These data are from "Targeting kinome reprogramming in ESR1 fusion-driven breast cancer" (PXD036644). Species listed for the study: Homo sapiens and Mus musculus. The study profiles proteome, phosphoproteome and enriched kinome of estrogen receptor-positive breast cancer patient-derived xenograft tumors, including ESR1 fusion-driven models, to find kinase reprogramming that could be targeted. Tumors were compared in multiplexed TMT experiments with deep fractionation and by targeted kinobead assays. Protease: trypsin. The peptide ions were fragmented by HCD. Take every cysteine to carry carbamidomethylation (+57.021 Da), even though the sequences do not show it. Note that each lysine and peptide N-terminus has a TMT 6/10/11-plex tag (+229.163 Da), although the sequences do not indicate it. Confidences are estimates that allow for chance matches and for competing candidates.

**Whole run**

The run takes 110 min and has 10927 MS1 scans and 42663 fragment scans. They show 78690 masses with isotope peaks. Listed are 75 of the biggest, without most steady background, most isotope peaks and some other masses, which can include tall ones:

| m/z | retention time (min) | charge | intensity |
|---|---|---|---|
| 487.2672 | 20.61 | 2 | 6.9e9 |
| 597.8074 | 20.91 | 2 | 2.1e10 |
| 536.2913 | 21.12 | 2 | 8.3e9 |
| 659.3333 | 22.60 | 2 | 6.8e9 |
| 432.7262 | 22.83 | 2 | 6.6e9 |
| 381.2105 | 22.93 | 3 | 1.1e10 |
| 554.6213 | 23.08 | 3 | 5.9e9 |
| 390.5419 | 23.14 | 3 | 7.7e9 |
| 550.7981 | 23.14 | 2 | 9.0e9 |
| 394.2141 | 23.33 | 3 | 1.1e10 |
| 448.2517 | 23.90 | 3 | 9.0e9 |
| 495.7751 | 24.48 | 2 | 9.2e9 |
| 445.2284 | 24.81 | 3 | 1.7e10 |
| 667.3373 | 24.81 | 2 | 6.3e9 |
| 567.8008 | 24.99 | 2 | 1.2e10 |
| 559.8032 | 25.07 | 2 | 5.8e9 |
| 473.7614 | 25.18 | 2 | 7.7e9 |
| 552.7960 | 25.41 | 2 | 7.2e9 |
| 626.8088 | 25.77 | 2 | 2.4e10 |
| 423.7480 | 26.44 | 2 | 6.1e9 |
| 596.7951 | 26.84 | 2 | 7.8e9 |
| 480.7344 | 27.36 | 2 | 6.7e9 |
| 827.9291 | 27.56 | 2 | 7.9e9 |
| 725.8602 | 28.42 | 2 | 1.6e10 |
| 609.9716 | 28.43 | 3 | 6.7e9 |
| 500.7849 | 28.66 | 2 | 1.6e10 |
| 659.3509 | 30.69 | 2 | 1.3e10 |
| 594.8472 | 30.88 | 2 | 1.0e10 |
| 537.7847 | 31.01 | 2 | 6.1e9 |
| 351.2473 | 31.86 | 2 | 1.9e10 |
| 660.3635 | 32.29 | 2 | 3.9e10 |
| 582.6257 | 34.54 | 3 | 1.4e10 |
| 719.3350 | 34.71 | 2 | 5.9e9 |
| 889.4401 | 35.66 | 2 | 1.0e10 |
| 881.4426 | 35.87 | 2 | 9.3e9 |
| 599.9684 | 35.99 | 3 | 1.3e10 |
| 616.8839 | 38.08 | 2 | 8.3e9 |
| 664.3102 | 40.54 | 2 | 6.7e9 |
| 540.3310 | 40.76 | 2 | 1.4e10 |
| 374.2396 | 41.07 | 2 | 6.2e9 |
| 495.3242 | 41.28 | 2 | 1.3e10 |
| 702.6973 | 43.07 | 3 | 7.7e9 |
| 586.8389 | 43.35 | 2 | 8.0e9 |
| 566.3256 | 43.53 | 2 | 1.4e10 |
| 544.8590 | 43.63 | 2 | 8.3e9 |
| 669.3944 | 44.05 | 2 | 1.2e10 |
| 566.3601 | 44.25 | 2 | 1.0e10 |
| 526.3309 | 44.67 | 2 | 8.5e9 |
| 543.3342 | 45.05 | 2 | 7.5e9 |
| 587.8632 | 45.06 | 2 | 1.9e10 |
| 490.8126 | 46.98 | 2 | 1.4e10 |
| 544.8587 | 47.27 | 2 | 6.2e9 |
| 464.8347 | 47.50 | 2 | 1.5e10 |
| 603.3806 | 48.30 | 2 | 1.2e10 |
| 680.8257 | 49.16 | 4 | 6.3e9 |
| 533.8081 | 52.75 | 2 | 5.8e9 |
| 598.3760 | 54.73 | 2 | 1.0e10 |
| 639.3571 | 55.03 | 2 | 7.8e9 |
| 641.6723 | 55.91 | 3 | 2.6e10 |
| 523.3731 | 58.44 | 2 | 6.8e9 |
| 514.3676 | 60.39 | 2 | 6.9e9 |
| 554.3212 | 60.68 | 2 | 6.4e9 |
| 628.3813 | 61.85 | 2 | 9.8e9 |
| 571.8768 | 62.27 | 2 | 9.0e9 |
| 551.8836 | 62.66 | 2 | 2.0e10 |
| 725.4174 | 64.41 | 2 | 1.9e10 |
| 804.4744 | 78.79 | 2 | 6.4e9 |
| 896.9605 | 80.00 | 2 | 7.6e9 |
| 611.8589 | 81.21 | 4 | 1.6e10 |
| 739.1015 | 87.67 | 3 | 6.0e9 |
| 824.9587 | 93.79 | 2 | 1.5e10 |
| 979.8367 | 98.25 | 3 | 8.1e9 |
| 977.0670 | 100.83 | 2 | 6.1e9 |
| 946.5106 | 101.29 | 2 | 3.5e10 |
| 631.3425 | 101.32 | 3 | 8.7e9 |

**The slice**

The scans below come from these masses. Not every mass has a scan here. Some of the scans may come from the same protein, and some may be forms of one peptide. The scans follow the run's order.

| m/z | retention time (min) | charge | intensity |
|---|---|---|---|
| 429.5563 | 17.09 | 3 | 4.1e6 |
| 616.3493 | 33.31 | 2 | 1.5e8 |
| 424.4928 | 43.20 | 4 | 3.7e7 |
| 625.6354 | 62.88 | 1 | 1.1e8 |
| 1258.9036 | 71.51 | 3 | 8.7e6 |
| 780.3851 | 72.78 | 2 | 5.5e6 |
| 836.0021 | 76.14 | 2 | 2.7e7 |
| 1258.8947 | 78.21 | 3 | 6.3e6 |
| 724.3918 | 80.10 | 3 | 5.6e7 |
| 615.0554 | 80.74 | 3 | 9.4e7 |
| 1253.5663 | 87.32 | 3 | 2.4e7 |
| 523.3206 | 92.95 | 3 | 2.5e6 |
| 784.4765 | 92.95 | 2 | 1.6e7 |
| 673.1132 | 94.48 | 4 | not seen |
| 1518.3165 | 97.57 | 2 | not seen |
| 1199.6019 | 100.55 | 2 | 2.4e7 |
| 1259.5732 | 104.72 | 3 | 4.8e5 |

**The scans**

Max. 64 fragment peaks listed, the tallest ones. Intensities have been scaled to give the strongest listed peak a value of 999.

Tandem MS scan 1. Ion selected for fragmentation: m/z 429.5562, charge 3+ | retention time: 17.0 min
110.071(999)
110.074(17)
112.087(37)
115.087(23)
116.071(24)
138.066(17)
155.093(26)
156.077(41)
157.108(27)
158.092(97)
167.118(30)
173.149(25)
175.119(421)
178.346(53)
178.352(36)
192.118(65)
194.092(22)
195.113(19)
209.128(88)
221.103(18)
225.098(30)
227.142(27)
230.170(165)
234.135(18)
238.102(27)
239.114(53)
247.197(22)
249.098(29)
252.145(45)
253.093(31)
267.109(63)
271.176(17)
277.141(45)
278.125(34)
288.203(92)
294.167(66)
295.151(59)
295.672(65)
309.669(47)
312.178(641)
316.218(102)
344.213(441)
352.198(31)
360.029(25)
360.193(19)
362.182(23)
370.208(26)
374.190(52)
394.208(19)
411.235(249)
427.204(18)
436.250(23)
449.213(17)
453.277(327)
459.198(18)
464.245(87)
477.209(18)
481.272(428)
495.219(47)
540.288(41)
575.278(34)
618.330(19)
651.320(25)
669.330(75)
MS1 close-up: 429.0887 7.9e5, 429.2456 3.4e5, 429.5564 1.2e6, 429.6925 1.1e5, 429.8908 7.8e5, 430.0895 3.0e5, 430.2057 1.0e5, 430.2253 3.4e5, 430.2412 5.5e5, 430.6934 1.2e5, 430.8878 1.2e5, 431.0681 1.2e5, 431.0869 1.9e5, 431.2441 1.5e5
Potential peptides:
- NHHELDHR	99%
Source protein: Transducin-like enhancer protein 3 (TLE3, Q04726)
What each peak is: {"175.119": "y1", "312.178": "y2", "427.204": "y3", "540.288": "y4", "669.330": "y5", "344.213": "b1", "481.272": "b2", "618.330": "b3", "309.669": "b3^2+", "374.190": "b4^2+", "157.108": "y1-18", "158.092": "y1-17", "294.167": "y2-18", "295.151": "y2-17", "651.320": "y5-18", "464.245": "b2-17", "316.218": "a1", "453.277": "a2", "225.098": "internal DH-28", "239.114": "internal HE-28", "249.098": "internal HE-18", "253.093": "internal DH", "267.109": "internal HE", "495.219": "internal HELD", "110.071": "immonium H", "112.087": "immonium R-17", "230.170": "intact tag"}

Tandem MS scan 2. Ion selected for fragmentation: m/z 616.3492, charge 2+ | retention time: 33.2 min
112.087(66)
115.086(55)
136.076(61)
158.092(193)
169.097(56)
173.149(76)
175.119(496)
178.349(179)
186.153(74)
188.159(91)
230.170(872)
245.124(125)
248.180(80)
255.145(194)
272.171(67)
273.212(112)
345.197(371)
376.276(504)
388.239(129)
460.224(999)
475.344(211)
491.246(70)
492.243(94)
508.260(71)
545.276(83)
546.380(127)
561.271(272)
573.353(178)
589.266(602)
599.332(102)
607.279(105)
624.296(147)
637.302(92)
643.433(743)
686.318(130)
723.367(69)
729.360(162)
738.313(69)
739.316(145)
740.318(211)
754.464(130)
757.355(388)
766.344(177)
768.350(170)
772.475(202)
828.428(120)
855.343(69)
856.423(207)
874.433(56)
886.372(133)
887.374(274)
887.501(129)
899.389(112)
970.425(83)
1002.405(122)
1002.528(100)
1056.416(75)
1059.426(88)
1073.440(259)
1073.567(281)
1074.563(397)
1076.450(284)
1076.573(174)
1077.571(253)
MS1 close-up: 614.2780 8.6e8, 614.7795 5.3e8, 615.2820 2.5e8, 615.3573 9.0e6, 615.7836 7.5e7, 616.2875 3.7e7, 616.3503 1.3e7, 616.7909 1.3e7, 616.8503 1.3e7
Potential peptides:
- DDEPAVK	99%
Source protein: Quinone oxidoreductase-like protein 1 (CRYZL1, O95825)
What each peak is: {"376.276": "y1", "475.344": "y2", "546.380": "y3", "643.433": "y4", "772.475": "y5", "887.501": "y6", "345.197": "b1", "460.224": "b2", "589.266": "b3", "686.318": "b4", "757.355": "b5", "856.423": "b6", "754.464": "y5-18", "561.271": "a3", "729.360": "a5", "828.428": "a6", "230.170": "intact tag"}

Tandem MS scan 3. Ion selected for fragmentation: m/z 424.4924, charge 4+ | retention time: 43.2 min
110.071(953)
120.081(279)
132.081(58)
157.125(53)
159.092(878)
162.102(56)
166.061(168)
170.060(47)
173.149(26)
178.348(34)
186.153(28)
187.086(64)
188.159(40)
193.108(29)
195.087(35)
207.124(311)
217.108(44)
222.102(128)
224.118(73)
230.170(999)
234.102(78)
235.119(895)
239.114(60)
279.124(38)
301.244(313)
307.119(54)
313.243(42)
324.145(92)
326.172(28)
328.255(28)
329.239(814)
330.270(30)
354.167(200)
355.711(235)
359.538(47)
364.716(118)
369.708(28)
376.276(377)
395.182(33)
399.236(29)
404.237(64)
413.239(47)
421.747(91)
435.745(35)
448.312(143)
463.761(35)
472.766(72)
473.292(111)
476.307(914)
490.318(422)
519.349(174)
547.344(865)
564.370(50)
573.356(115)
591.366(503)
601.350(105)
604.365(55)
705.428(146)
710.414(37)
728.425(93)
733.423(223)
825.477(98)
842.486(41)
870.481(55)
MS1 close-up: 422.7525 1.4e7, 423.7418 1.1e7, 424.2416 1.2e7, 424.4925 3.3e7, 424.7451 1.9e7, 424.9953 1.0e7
Potential peptides:
- VFAWHPHTNK	99%
Source protein: Aladin (AAAS, Q9NRG9)
What each peak is: {"376.276": "y1", "490.318": "y2", "591.366": "y3", "728.425": "y4", "364.716": "y4^2+", "825.477": "y5", "413.239": "y5^2+", "329.239": "b1", "476.307": "b2", "547.344": "b3", "733.423": "b4", "870.481": "b5", "435.745": "b5^2+", "473.292": "y2-17", "573.356": "y3-18", "710.414": "y4-18", "355.711": "y4-18^2+", "404.237": "y5-18^2+", "472.766": "y6-18^2+", "301.244": "a1", "448.312": "a2", "519.349": "a3", "705.428": "a4", "842.486": "a5", "207.124": "internal HP-28", "235.119": "internal HP", "239.114": "internal HT", "324.145": "internal WH", "395.182": "internal AWH", "110.071": "immonium H", "120.081": "immonium F", "159.092": "immonium W", "230.170": "intact tag"}

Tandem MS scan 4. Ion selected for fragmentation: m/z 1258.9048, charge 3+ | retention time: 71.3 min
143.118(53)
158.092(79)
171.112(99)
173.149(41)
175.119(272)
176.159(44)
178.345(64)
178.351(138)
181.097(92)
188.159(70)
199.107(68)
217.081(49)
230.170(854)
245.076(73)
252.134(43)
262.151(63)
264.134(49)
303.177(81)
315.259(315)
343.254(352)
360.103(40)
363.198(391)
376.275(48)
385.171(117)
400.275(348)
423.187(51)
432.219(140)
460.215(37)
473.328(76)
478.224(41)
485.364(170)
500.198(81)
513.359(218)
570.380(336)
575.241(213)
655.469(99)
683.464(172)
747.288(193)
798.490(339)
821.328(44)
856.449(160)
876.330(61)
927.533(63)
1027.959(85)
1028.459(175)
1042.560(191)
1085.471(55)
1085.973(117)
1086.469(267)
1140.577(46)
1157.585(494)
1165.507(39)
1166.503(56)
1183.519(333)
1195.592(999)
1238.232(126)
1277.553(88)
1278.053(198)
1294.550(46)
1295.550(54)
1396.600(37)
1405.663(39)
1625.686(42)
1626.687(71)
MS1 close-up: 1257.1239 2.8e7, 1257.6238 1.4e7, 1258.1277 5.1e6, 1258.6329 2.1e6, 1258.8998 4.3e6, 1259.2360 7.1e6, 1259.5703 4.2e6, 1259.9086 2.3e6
Potential peptides:
- LGLGIDEDDPTADDTSAAVTEEM(ox)PPLEGDD(-h2o)DTSR	70%
- LGLGIDEDDP(ox)TADDTSAAVTEEMPPLEGDD(-h2o)DTSR	10%
- LGLGIDEDDPTADDTSAAVTEEM(ox)PPLEGDDD(-h2o)TSR	5%
Source protein: Heat shock protein HSP 90-alpha (HSP90AA1, P07900)
What each peak is for the first candidate: {"175.119": "y1", "262.151": "y2", "363.198": "y3", "478.224": "y4", "575.241": "y5", "747.288": "y7", "876.330": "y8", "1086.469": "y10", "1183.519": "y11", "343.254": "b1", "400.275": "b2", "513.359": "b3", "570.380": "b4", "683.464": "b5", "798.490": "b6", "927.533": "b7", "1042.560": "b8", "1157.585": "b9", "158.092": "y1-17", "460.215": "y4-18", "1165.507": "y11-18", "1166.503": "y11-17", "1625.686": "y15-64", "315.259": "a1", "485.364": "a3", "655.469": "a5", "143.118": "internal GL-28", "171.112": "internal GL", "181.097": "internal PT-18", "199.107": "internal PT", "217.081": "internal DT", "245.076": "internal DE", "360.103": "internal DED", "385.171": "internal DPTA", "500.198": "internal PTADD", "230.170": "intact tag", "1626.687": "y15-64 13C"}

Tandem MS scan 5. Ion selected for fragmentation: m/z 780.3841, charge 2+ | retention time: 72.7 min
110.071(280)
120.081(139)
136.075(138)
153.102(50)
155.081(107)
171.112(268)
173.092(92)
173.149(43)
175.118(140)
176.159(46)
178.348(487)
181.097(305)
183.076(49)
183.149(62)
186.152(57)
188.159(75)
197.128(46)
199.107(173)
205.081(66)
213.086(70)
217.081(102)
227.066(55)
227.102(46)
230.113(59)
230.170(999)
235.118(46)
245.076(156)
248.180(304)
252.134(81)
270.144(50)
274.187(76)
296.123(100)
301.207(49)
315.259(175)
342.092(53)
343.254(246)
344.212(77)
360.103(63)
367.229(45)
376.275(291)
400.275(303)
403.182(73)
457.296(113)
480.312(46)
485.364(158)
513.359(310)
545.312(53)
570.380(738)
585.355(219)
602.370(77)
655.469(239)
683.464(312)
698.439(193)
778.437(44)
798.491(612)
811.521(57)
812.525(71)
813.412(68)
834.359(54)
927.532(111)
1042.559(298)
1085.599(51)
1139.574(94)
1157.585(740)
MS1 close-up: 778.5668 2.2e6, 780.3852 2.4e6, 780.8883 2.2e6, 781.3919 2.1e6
Potential peptides:
- LGLGIDEDDPTAD	99%
Source protein: Heat shock protein HSP 90-alpha (HSP90AA1, P07900)
What each peak is: {"205.081": "y2", "403.182": "y4", "343.254": "b1", "400.275": "b2", "513.359": "b3", "570.380": "b4", "683.464": "b5", "798.491": "b6", "927.532": "b7", "1042.559": "b8", "1157.585": "b9", "1139.574": "b9-18", "315.259": "a1", "485.364": "a3", "655.469": "a5", "252.134": "internal PTA-18", "270.144": "internal PTA", "342.092": "internal DED-18", "360.103": "internal DED", "230.170": "intact tag"}

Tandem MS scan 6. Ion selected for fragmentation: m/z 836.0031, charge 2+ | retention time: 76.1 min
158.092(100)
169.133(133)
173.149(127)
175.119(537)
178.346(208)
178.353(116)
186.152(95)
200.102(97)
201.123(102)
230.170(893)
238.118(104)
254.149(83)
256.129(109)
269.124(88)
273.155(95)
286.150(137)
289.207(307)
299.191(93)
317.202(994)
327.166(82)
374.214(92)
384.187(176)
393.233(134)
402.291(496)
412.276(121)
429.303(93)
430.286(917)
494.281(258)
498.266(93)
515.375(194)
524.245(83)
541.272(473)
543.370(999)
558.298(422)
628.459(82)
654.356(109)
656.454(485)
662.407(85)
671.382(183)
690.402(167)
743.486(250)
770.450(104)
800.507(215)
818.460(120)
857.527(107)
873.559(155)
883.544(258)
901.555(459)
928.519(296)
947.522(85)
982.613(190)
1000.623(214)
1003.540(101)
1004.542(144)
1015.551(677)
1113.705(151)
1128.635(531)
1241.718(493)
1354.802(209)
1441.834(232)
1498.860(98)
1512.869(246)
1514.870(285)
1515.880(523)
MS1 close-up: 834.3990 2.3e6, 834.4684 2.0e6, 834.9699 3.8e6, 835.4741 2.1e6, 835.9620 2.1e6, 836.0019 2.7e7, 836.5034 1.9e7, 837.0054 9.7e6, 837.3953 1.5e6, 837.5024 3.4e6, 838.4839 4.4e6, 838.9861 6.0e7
Potential peptides:
- SIILSGTVLPSAQR	50%
- SILLSGTVLPSAQR	50%
Source protein: Galectin-9B (LGALS9B, Q3B8N2) (or a close relative)
What each peak is for the first candidate: {"175.119": "y1", "374.214": "y3", "558.298": "y5", "671.382": "y6", "770.450": "y7", "928.519": "y9", "1015.551": "y10", "1128.635": "y11", "1241.718": "y12", "1354.802": "y13", "317.202": "b1", "430.286": "b2", "543.370": "b3", "656.454": "b4", "743.486": "b5", "800.507": "b6", "901.555": "b7", "1000.623": "b8", "1113.705": "b9", "158.092": "y1-17", "286.150": "y2-17", "541.272": "y5-17", "654.356": "y6-17", "412.276": "b2-18", "883.544": "b7-18", "982.613": "b8-18", "289.207": "a1", "402.291": "a2", "515.375": "a3", "628.459": "a4", "873.559": "a7", "200.102": "internal AQ", "201.123": "internal LS", "238.118": "internal PSA-18", "256.129": "internal PSA", "384.187": "internal PSAQ", "230.170": "intact tag"}

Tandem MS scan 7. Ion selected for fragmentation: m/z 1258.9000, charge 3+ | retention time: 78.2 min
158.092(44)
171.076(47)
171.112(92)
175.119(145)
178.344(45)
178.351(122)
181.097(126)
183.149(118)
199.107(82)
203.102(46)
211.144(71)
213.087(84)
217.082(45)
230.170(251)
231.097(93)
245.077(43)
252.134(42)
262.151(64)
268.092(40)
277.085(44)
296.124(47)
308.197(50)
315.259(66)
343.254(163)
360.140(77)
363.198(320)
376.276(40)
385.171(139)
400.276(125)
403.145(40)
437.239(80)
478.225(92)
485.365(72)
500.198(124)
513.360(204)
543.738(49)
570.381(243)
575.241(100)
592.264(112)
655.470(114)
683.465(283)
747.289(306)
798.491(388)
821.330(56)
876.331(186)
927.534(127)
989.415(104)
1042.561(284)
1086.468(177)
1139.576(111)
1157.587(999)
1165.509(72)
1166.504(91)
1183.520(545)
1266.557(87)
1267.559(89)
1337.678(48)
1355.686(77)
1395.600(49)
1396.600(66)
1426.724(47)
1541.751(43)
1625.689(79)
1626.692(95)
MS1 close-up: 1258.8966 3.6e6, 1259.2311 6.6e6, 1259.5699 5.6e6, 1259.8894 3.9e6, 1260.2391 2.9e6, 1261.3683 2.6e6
Against scan 5, the neutral mass is about 2214.92 Da heavier. Recurring here: scan 5's b2, b3, b4, b5, b6, b7, b8 and b9.
Potential peptides:
- LGLGIDEDDPTADDTSAAVTEEM(ox)PPLEGDD(-h2o)DTSR	80%
- LGLGIDEDDPTADDTSAAVTEEM(ox)PPLEGD(-h2o)DDTSR	5%
- something unlisted	15%
Source protein: Heat shock protein HSP 90-alpha (HSP90AA1, P07900)
What each peak is for the first candidate: {"175.119": "y1", "262.151": "y2", "363.198": "y3", "478.225": "y4", "575.241": "y5", "747.289": "y7", "876.331": "y8", "989.415": "y9", "1086.468": "y10", "543.738": "y10^2+", "1183.520": "y11", "592.264": "y11^2+", "343.254": "b1", "400.276": "b2", "513.360": "b3", "570.381": "b4", "683.465": "b5", "798.491": "b6", "927.534": "b7", "1042.561": "b8", "1157.587": "b9", "1355.686": "b11", "1426.724": "b12", "1541.751": "b13", "158.092": "y1-17", "1165.509": "y11-18", "1166.504": "y11-17", "1266.557": "y12-64", "1395.600": "y13-64", "1625.689": "y15-64", "1139.576": "b9-18", "1337.678": "b11-18", "315.259": "a1", "485.365": "a3", "655.470": "a5", "171.112": "internal GL", "181.097": "internal PT-18", "183.149": "internal PL-28", "199.107": "internal PT", "203.102": "internal TE-28", "211.144": "internal PL", "213.087": "internal DP", "217.082": "internal DT", "231.097": "internal TE", "245.077": "internal DE", "277.085": "internal EM(ox)", "308.197": "internal PPL", "360.140": "internal TEE", "385.171": "internal DPTA", "403.145": "internal TADD", "437.239": "internal PPLE", "500.198": "internal PTADD", "230.170": "intact tag", "1267.559": "y12-64 13C", "1396.600": "y13-64 13C", "1626.692": "y15-64 13C"}

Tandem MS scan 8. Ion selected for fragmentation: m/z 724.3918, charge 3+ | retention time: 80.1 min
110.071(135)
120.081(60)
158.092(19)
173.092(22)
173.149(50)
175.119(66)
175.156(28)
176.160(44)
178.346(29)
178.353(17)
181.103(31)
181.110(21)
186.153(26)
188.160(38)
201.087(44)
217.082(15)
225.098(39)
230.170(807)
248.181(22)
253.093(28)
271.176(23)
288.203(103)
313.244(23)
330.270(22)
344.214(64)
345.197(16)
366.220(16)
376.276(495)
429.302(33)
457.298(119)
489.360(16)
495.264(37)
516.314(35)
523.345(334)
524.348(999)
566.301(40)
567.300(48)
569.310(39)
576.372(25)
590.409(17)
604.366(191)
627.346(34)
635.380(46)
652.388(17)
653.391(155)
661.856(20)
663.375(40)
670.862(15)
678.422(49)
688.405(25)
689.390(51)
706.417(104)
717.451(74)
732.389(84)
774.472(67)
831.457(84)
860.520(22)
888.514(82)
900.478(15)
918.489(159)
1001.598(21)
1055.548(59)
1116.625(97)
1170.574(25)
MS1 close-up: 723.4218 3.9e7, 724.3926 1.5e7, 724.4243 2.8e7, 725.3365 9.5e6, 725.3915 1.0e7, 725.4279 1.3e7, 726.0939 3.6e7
Potential peptides:
- NLFIGNLDHSVSEVELR	99%
Source protein: Putative RNA-binding protein 15B (RBM15B, Q8NDT2)
What each peak is: {"175.119": "y1", "288.203": "y2", "516.314": "y4", "732.389": "y6", "831.457": "y7", "918.489": "y8", "1055.548": "y9", "1170.574": "y10", "344.214": "b1", "457.298": "b2", "604.366": "b3", "717.451": "b4", "774.472": "b5", "888.514": "b6", "1001.598": "b7", "1116.625": "b8", "627.346": "b9^2+", "670.862": "b10^2+", "158.092": "y1-17", "271.176": "y2-17", "900.478": "y8-18", "661.856": "b10-18^2+", "429.302": "a2", "576.372": "a3", "860.520": "a6", "110.071": "immonium H", "120.081": "immonium F", "230.170": "intact tag"}

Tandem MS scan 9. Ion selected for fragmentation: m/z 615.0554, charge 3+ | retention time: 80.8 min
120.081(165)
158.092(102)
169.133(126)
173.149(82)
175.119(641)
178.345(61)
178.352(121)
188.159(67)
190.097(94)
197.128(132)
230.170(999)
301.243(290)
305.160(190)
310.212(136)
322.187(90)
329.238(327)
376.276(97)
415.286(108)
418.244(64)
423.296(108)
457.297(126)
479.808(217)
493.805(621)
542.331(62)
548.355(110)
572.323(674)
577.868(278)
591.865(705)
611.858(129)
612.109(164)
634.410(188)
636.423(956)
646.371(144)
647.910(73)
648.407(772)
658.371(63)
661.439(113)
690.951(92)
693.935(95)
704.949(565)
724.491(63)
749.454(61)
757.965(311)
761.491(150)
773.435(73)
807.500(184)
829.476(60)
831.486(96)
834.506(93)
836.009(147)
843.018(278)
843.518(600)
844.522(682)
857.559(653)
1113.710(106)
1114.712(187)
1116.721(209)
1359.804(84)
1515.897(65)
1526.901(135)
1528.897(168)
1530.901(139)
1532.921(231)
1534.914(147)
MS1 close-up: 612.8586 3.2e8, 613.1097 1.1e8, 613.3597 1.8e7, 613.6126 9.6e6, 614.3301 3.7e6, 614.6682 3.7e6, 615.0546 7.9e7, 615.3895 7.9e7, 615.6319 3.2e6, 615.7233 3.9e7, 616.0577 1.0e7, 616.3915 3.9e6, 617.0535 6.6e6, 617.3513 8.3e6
Potential peptides:
- VQDGKPVILLFR	99%
Source protein: Aladin (AAAS, Q9NRG9)
What each peak is: {"175.119": "y1", "322.187": "y2", "548.355": "y4", "661.439": "y5", "857.559": "y7", "636.423": "y9^2+", "693.935": "y10^2+", "757.965": "y11^2+", "329.238": "b1", "457.297": "b2", "572.323": "b3", "493.805": "b5^2+", "542.331": "b6^2+", "591.865": "b7^2+", "648.407": "b8^2+", "704.949": "b9^2+", "761.491": "b10^2+", "158.092": "y1-17", "305.160": "y2-17", "418.244": "y3-17", "749.454": "y11-17^2+", "301.243": "a1", "169.133": "internal PV-28", "197.128": "internal PV", "310.212": "internal PVI", "415.286": "internal GK", "423.296": "internal PVIL", "658.371": "internal QDGK", "120.081": "immonium F", "230.170": "intact tag"}

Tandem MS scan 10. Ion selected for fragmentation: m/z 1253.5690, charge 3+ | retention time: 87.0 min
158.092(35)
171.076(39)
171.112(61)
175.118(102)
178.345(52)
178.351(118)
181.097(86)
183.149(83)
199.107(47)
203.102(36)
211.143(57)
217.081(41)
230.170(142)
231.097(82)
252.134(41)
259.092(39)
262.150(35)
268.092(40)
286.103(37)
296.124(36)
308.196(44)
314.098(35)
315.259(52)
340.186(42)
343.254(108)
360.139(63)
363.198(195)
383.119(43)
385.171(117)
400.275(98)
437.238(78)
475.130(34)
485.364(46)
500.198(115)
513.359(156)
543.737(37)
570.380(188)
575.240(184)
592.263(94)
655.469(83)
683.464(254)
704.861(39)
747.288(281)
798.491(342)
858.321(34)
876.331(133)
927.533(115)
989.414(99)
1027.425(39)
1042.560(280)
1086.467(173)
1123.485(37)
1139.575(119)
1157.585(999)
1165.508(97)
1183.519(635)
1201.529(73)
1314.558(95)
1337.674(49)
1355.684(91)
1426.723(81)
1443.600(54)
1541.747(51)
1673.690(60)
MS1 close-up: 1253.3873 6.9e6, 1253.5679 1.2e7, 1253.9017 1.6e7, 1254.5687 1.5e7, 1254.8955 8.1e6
Potential peptides:
- LGLGIDEDDPTADDTSAAVTEEMPPLEGDDD(-h2o)TSR	45%
- LGLGIDEDDPTADDTSAAVTEEMPPLEGDD(-h2o)DTSR	45%
Source protein: Heat shock protein HSP 90-alpha (HSP90AA1, P07900)
What each peak is for the first candidate: {"175.118": "y1", "262.150": "y2", "363.198": "y3", "575.240": "y5", "747.288": "y7", "876.331": "y8", "989.414": "y9", "1086.467": "y10", "543.737": "y10^2+", "1183.519": "y11", "592.263": "y11^2+", "1314.558": "y12", "1443.600": "y13", "1673.690": "y15", "343.254": "b1", "400.275": "b2", "513.359": "b3", "570.380": "b4", "683.464": "b5", "798.491": "b6", "927.533": "b7", "1042.560": "b8", "1157.585": "b9", "1355.684": "b11", "1426.723": "b12", "1541.747": "b13", "158.092": "y1-17", "858.321": "y8-18", "1165.508": "y11-18", "1139.575": "b9-18", "1337.674": "b11-18", "315.259": "a1", "485.364": "a3", "655.469": "a5", "171.112": "internal GL", "181.097": "internal PT-18", "183.149": "internal PL-28", "199.107": "internal PT", "203.102": "internal TE-28", "211.143": "internal PL", "217.081": "internal DT", "231.097": "internal TE", "259.092": "internal EE", "268.092": "internal D(-h2o)TS-18", "286.103": "internal D(-h2o)TS", "308.196": "internal PPL", "314.098": "internal DD(-h2o)T", "340.186": "internal PLE", "360.139": "internal TEE", "385.171": "internal DPTA", "437.238": "internal PPLE", "475.130": "internal DEDD", "500.198": "internal PTADD", "230.170": "intact tag"}

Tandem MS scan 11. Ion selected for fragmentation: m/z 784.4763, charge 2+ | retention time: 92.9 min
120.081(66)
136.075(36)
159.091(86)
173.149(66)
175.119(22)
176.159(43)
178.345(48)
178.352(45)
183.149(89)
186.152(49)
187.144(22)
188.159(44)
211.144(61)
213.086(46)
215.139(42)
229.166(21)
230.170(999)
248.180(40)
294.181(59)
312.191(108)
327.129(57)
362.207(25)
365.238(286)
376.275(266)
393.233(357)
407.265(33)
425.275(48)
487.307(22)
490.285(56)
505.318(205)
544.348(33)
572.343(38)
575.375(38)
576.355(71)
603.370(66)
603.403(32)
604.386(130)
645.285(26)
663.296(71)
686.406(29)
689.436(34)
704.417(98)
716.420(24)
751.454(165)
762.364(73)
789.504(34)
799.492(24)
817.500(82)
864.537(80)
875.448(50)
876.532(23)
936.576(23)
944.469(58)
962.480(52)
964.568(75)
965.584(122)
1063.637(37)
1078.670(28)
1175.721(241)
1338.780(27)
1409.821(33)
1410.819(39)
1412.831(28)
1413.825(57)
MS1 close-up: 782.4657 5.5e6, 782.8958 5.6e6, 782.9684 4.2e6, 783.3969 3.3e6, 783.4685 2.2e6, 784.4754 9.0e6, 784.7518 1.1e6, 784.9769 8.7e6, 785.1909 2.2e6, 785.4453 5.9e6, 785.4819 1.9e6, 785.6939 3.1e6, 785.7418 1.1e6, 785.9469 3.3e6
Potential peptides:
- YPITLFVEK	99%
Source protein: Heat shock protein HSP 90-alpha (HSP90AA1, P07900) (or a close relative)
What each peak is: {"376.275": "y1", "505.318": "y2", "604.386": "y3", "751.454": "y4", "864.537": "y5", "965.584": "y6", "1078.670": "y7", "1175.721": "y8", "393.233": "b1", "490.285": "b2", "603.370": "b3", "704.417": "b4", "817.500": "b5", "964.568": "b6", "1063.637": "b7", "487.307": "y2-18", "686.406": "b4-18", "799.492": "b5-18", "365.238": "a1", "575.375": "a3", "789.504": "a5", "936.576": "a6", "183.149": "internal PI-28", "187.144": "internal IT-28", "211.144": "internal PI", "215.139": "internal IT", "294.181": "internal PIT-18", "312.191": "internal PIT", "362.207": "internal TLF", "425.275": "internal PITL", "572.343": "internal PITLF", "120.081": "immonium F", "136.075": "immonium Y", "230.170": "intact tag"}

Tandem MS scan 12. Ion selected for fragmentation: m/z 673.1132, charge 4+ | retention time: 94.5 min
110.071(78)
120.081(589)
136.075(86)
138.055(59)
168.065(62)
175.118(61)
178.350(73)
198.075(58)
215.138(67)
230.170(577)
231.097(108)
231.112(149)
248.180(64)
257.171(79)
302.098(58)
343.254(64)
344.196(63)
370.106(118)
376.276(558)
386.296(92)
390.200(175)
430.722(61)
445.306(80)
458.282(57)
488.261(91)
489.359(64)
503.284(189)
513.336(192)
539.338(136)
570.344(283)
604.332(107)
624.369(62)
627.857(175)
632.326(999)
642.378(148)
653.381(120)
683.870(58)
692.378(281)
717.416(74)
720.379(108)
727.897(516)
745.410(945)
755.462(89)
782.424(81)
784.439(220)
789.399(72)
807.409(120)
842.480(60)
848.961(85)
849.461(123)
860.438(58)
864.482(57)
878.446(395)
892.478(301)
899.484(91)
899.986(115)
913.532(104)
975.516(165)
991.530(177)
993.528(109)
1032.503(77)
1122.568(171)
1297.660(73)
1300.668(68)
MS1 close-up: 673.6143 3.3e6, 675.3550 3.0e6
Potential peptides:
- CLELFTELAEDKENYK	99%
Source protein: Heat shock protein HSP 90-alpha (HSP90AA1, P07900)
What each peak is: {"376.276": "y1", "539.338": "y2", "653.381": "y3", "782.424": "y4", "570.344": "y5^2+", "627.857": "y6^2+", "692.378": "y7^2+", "727.897": "y8^2+", "784.439": "y9^2+", "848.961": "y10^2+", "899.484": "y11^2+", "390.200": "b1", "503.284": "b2", "632.326": "b3", "745.410": "b4", "892.478": "b5", "993.528": "b6", "1122.568": "b7", "683.870": "y7-17^2+", "975.516": "b6-18", "604.332": "a3", "717.416": "a4", "864.482": "a5", "231.097": "internal TE", "120.081": "immonium F", "136.075": "immonium Y", "230.170": "intact tag", "849.461": "y10^2+ 13C", "899.986": "y11^2+ 13C"}

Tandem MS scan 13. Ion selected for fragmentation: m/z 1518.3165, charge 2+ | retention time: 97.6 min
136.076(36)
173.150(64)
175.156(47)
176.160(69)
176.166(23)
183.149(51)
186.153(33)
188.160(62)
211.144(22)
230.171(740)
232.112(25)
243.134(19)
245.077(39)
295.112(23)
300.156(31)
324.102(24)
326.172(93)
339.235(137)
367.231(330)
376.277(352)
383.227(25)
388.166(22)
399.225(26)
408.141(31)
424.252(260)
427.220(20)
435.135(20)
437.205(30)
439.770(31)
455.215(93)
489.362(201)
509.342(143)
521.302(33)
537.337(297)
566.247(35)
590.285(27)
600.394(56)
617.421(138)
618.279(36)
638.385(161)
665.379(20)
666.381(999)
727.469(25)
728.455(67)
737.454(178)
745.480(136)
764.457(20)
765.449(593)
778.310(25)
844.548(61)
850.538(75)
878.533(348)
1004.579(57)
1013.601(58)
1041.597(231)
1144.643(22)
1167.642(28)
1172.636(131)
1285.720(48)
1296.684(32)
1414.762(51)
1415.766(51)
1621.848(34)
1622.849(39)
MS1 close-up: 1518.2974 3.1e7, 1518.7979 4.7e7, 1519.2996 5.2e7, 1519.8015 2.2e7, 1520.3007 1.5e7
Potential peptides:
- HGLEVIYMIEPIDEYCVQQLK	90%
Source protein: Heat shock protein HSP 90-alpha (HSP90AA1, P07900)
What each peak is: {"376.277": "y1", "489.362": "y2", "617.421": "y3", "745.480": "y4", "844.548": "y5", "1004.579": "y6", "1167.642": "y7", "1296.684": "y8", "1621.848": "y11", "367.231": "b1", "424.252": "b2", "537.337": "b3", "666.381": "b4", "765.449": "b5", "878.533": "b6", "1041.597": "b7", "1172.636": "b8", "1285.720": "b9", "1414.762": "b10", "600.394": "y3-17", "727.469": "y4-18", "728.455": "y4-17", "339.235": "a1", "509.342": "a3", "638.385": "a4", "737.454": "a5", "850.538": "a6", "1013.601": "a7", "1144.643": "a8", "183.149": "internal PI-28", "211.144": "internal PI", "243.134": "internal LE", "245.077": "internal DE", "295.112": "internal YM", "300.156": "internal GLE", "324.102": "internal YC", "326.172": "internal PID", "388.166": "internal CVQ", "399.225": "internal GLEV", "408.141": "internal DEY", "455.215": "internal EPID", "618.279": "internal PIDEY", "778.310": "internal PIDEYC", "136.076": "immonium Y", "230.171": "intact tag", "1415.766": "b10 13C", "1622.849": "y11 13C"}

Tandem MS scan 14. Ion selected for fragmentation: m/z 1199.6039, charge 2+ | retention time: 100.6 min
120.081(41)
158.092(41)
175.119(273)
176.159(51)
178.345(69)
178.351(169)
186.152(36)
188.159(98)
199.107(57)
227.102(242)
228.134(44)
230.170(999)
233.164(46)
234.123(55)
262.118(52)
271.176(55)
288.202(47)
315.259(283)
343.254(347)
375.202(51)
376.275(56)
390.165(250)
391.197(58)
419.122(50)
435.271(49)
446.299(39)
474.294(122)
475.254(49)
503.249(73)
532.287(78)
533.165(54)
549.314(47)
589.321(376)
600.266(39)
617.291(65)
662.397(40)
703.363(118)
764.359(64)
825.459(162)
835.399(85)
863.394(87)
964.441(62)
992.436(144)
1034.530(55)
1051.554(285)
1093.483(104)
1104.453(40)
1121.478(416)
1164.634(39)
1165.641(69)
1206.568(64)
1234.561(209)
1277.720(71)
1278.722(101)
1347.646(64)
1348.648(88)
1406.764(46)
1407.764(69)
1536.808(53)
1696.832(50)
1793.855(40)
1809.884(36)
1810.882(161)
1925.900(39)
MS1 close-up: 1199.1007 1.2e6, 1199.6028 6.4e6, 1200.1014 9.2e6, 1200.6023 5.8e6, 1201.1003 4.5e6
Potential peptides:
- IMDNCEELIPEYLNFIR	99%
Source protein: Heat shock protein HSP 90-alpha (HSP90AA1, P07900) (or a close relative)
What each peak is: {"175.119": "y1", "288.202": "y2", "435.271": "y3", "549.314": "y4", "662.397": "y5", "825.459": "y6", "1051.554": "y8", "1164.634": "y9", "1277.720": "y10", "1406.764": "y11", "1809.884": "y14", "343.254": "b1", "474.294": "b2", "589.321": "b3", "703.363": "b4", "863.394": "b5", "992.436": "b6", "1121.478": "b7", "1234.561": "b8", "1347.646": "b9", "158.092": "y1-17", "271.176": "y2-17", "532.287": "y4-17", "1034.530": "y8-17", "1104.453": "b7-17", "315.259": "a1", "446.299": "a2", "835.399": "a5", "964.441": "a6", "1093.483": "a7", "1206.568": "a8", "199.107": "internal PE-28", "227.102": "internal PE", "228.134": "internal LN", "234.123": "internal NF-28", "262.118": "internal NF", "375.202": "internal LNF", "390.165": "internal PEY", "391.197": "internal YLN", "419.122": "internal CEE", "503.249": "internal IPEY", "533.165": "internal NCEE", "617.291": "internal PEYLN", "764.359": "internal PEYLNF", "120.081": "immonium F", "230.170": "intact tag", "1278.722": "y10 13C", "1348.648": "b9 13C", "1407.764": "y11 13C"}

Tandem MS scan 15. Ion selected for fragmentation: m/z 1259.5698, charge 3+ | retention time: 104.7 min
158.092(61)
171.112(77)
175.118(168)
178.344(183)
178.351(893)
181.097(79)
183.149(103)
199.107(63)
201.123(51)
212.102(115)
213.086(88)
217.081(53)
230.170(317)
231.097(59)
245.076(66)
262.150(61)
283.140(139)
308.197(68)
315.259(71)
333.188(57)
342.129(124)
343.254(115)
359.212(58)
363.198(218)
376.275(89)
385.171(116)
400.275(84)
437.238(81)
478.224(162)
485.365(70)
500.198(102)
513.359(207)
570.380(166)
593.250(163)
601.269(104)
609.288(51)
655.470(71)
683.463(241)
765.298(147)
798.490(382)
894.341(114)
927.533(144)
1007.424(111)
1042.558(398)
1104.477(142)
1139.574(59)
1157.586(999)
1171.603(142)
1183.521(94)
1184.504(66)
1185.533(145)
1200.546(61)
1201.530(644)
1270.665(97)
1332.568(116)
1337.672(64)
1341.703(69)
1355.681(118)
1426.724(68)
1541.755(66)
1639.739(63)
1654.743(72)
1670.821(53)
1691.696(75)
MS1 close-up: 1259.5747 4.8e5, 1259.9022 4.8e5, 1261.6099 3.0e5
Relative to scan 5, the neutral mass is about 2216.93 Da heavier. The peaks in common include scan 5's b2, b3, b4, b5, b6, b7, b8 and b9.
Potential peptides:
- LGLGIDEDDPTADDTSAAVTEEMPPLEGDDDTSR	99%
Source protein: Heat shock protein HSP 90-alpha (HSP90AA1, P07900)
What each peak is: {"175.118": "y1", "262.150": "y2", "363.198": "y3", "478.224": "y4", "593.250": "y5", "765.298": "y7", "894.341": "y8", "1007.424": "y9", "1104.477": "y10", "1201.530": "y11", "601.269": "y11^2+", "1332.568": "y12", "1691.696": "y15", "343.254": "b1", "400.275": "b2", "513.359": "b3", "570.380": "b4", "683.463": "b5", "798.490": "b6", "927.533": "b7", "1042.558": "b8", "1157.586": "b9", "1355.681": "b11", "1426.724": "b12", "1541.755": "b13", "158.092": "y1-17", "1183.521": "y11-18", "1184.504": "y11-17", "1139.574": "b9-18", "1337.672": "b11-18", "315.259": "a1", "485.365": "a3", "655.470": "a5", "171.112": "internal GL", "181.097": "internal PT-18", "199.107": "internal PT", "201.123": "internal VT", "213.086": "internal DP", "217.081": "internal DT", "231.097": "internal TE", "245.076": "internal DE", "308.197": "internal PPL", "385.171": "internal DPTA", "437.238": "internal PPLE", "500.198": "internal PTADD", "609.288": "internal PPLEGD", "230.170": "intact tag"}

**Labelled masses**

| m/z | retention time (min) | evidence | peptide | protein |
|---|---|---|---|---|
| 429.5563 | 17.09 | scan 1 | NHHELDHR | TLE3 |
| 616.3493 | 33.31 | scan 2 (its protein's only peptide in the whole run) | DDEPAVK | CRYZL1 (rests on one peptide) |
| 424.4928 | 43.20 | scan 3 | VFAWHPHTNK | AAAS |
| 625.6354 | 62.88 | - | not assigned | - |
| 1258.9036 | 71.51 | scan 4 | LGLGIDEDDPTADDTSAAVTEEM(ox)PPLEGDD(-h2o)DTSR (site uncertain) | HSP90AA1 |
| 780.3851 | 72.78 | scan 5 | LGLGIDEDDPTAD | HSP90AA1 |
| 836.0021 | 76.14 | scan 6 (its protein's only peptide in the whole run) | SIILSGTVLPSAQR (I or L uncertain) | LGALS9B (or a close relative) (rests on one peptide) |
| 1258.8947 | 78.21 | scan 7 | LGLGIDEDDPTADDTSAAVTEEM(ox)PPLEGDD(-h2o)DTSR (site uncertain) | HSP90AA1 |
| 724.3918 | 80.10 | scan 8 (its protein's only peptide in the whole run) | NLFIGNLDHSVSEVELR | RBM15B (rests on one peptide) |
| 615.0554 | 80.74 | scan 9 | VQDGKPVILLFR | AAAS |
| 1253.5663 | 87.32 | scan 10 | LGLGIDEDDPTADDTSAAVTEEMPPLEGDDD(-h2o)TSR (site uncertain) | HSP90AA1 |
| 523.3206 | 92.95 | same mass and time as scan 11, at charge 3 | YPITLFVEK | HSP90AA1 (or a close relative) |
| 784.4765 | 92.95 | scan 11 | YPITLFVEK | HSP90AA1 (or a close relative) |
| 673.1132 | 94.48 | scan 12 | CLELFTELAEDKENYK | HSP90AA1 |
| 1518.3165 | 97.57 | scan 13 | HGLEVIYMIEPIDEYCVQQLK | HSP90AA1 |
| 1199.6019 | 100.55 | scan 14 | IMDNCEELIPEYLNFIR | HSP90AA1 (or a close relative) |
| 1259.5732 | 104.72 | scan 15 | LGLGIDEDDPTADDTSAAVTEEMPPLEGDDDTSR | HSP90AA1 |

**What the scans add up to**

- Scans 3 and 9: 2 peptides of Aladin (AAAS, Q9NRG9). These scans cover residues 156-165 and 421-432 of its 546 residues.
- Scans 4, 5, 7, 10, 11, 12, 13, 14 and 15: 6 peptides of Heat shock protein HSP 90-alpha (HSP90AA1, P07900). These scans cover residues 216-224, 370-386, 420-435, 514-534 and 694-727 of its 732 residues. 2 of the peptides could also come from a close relative.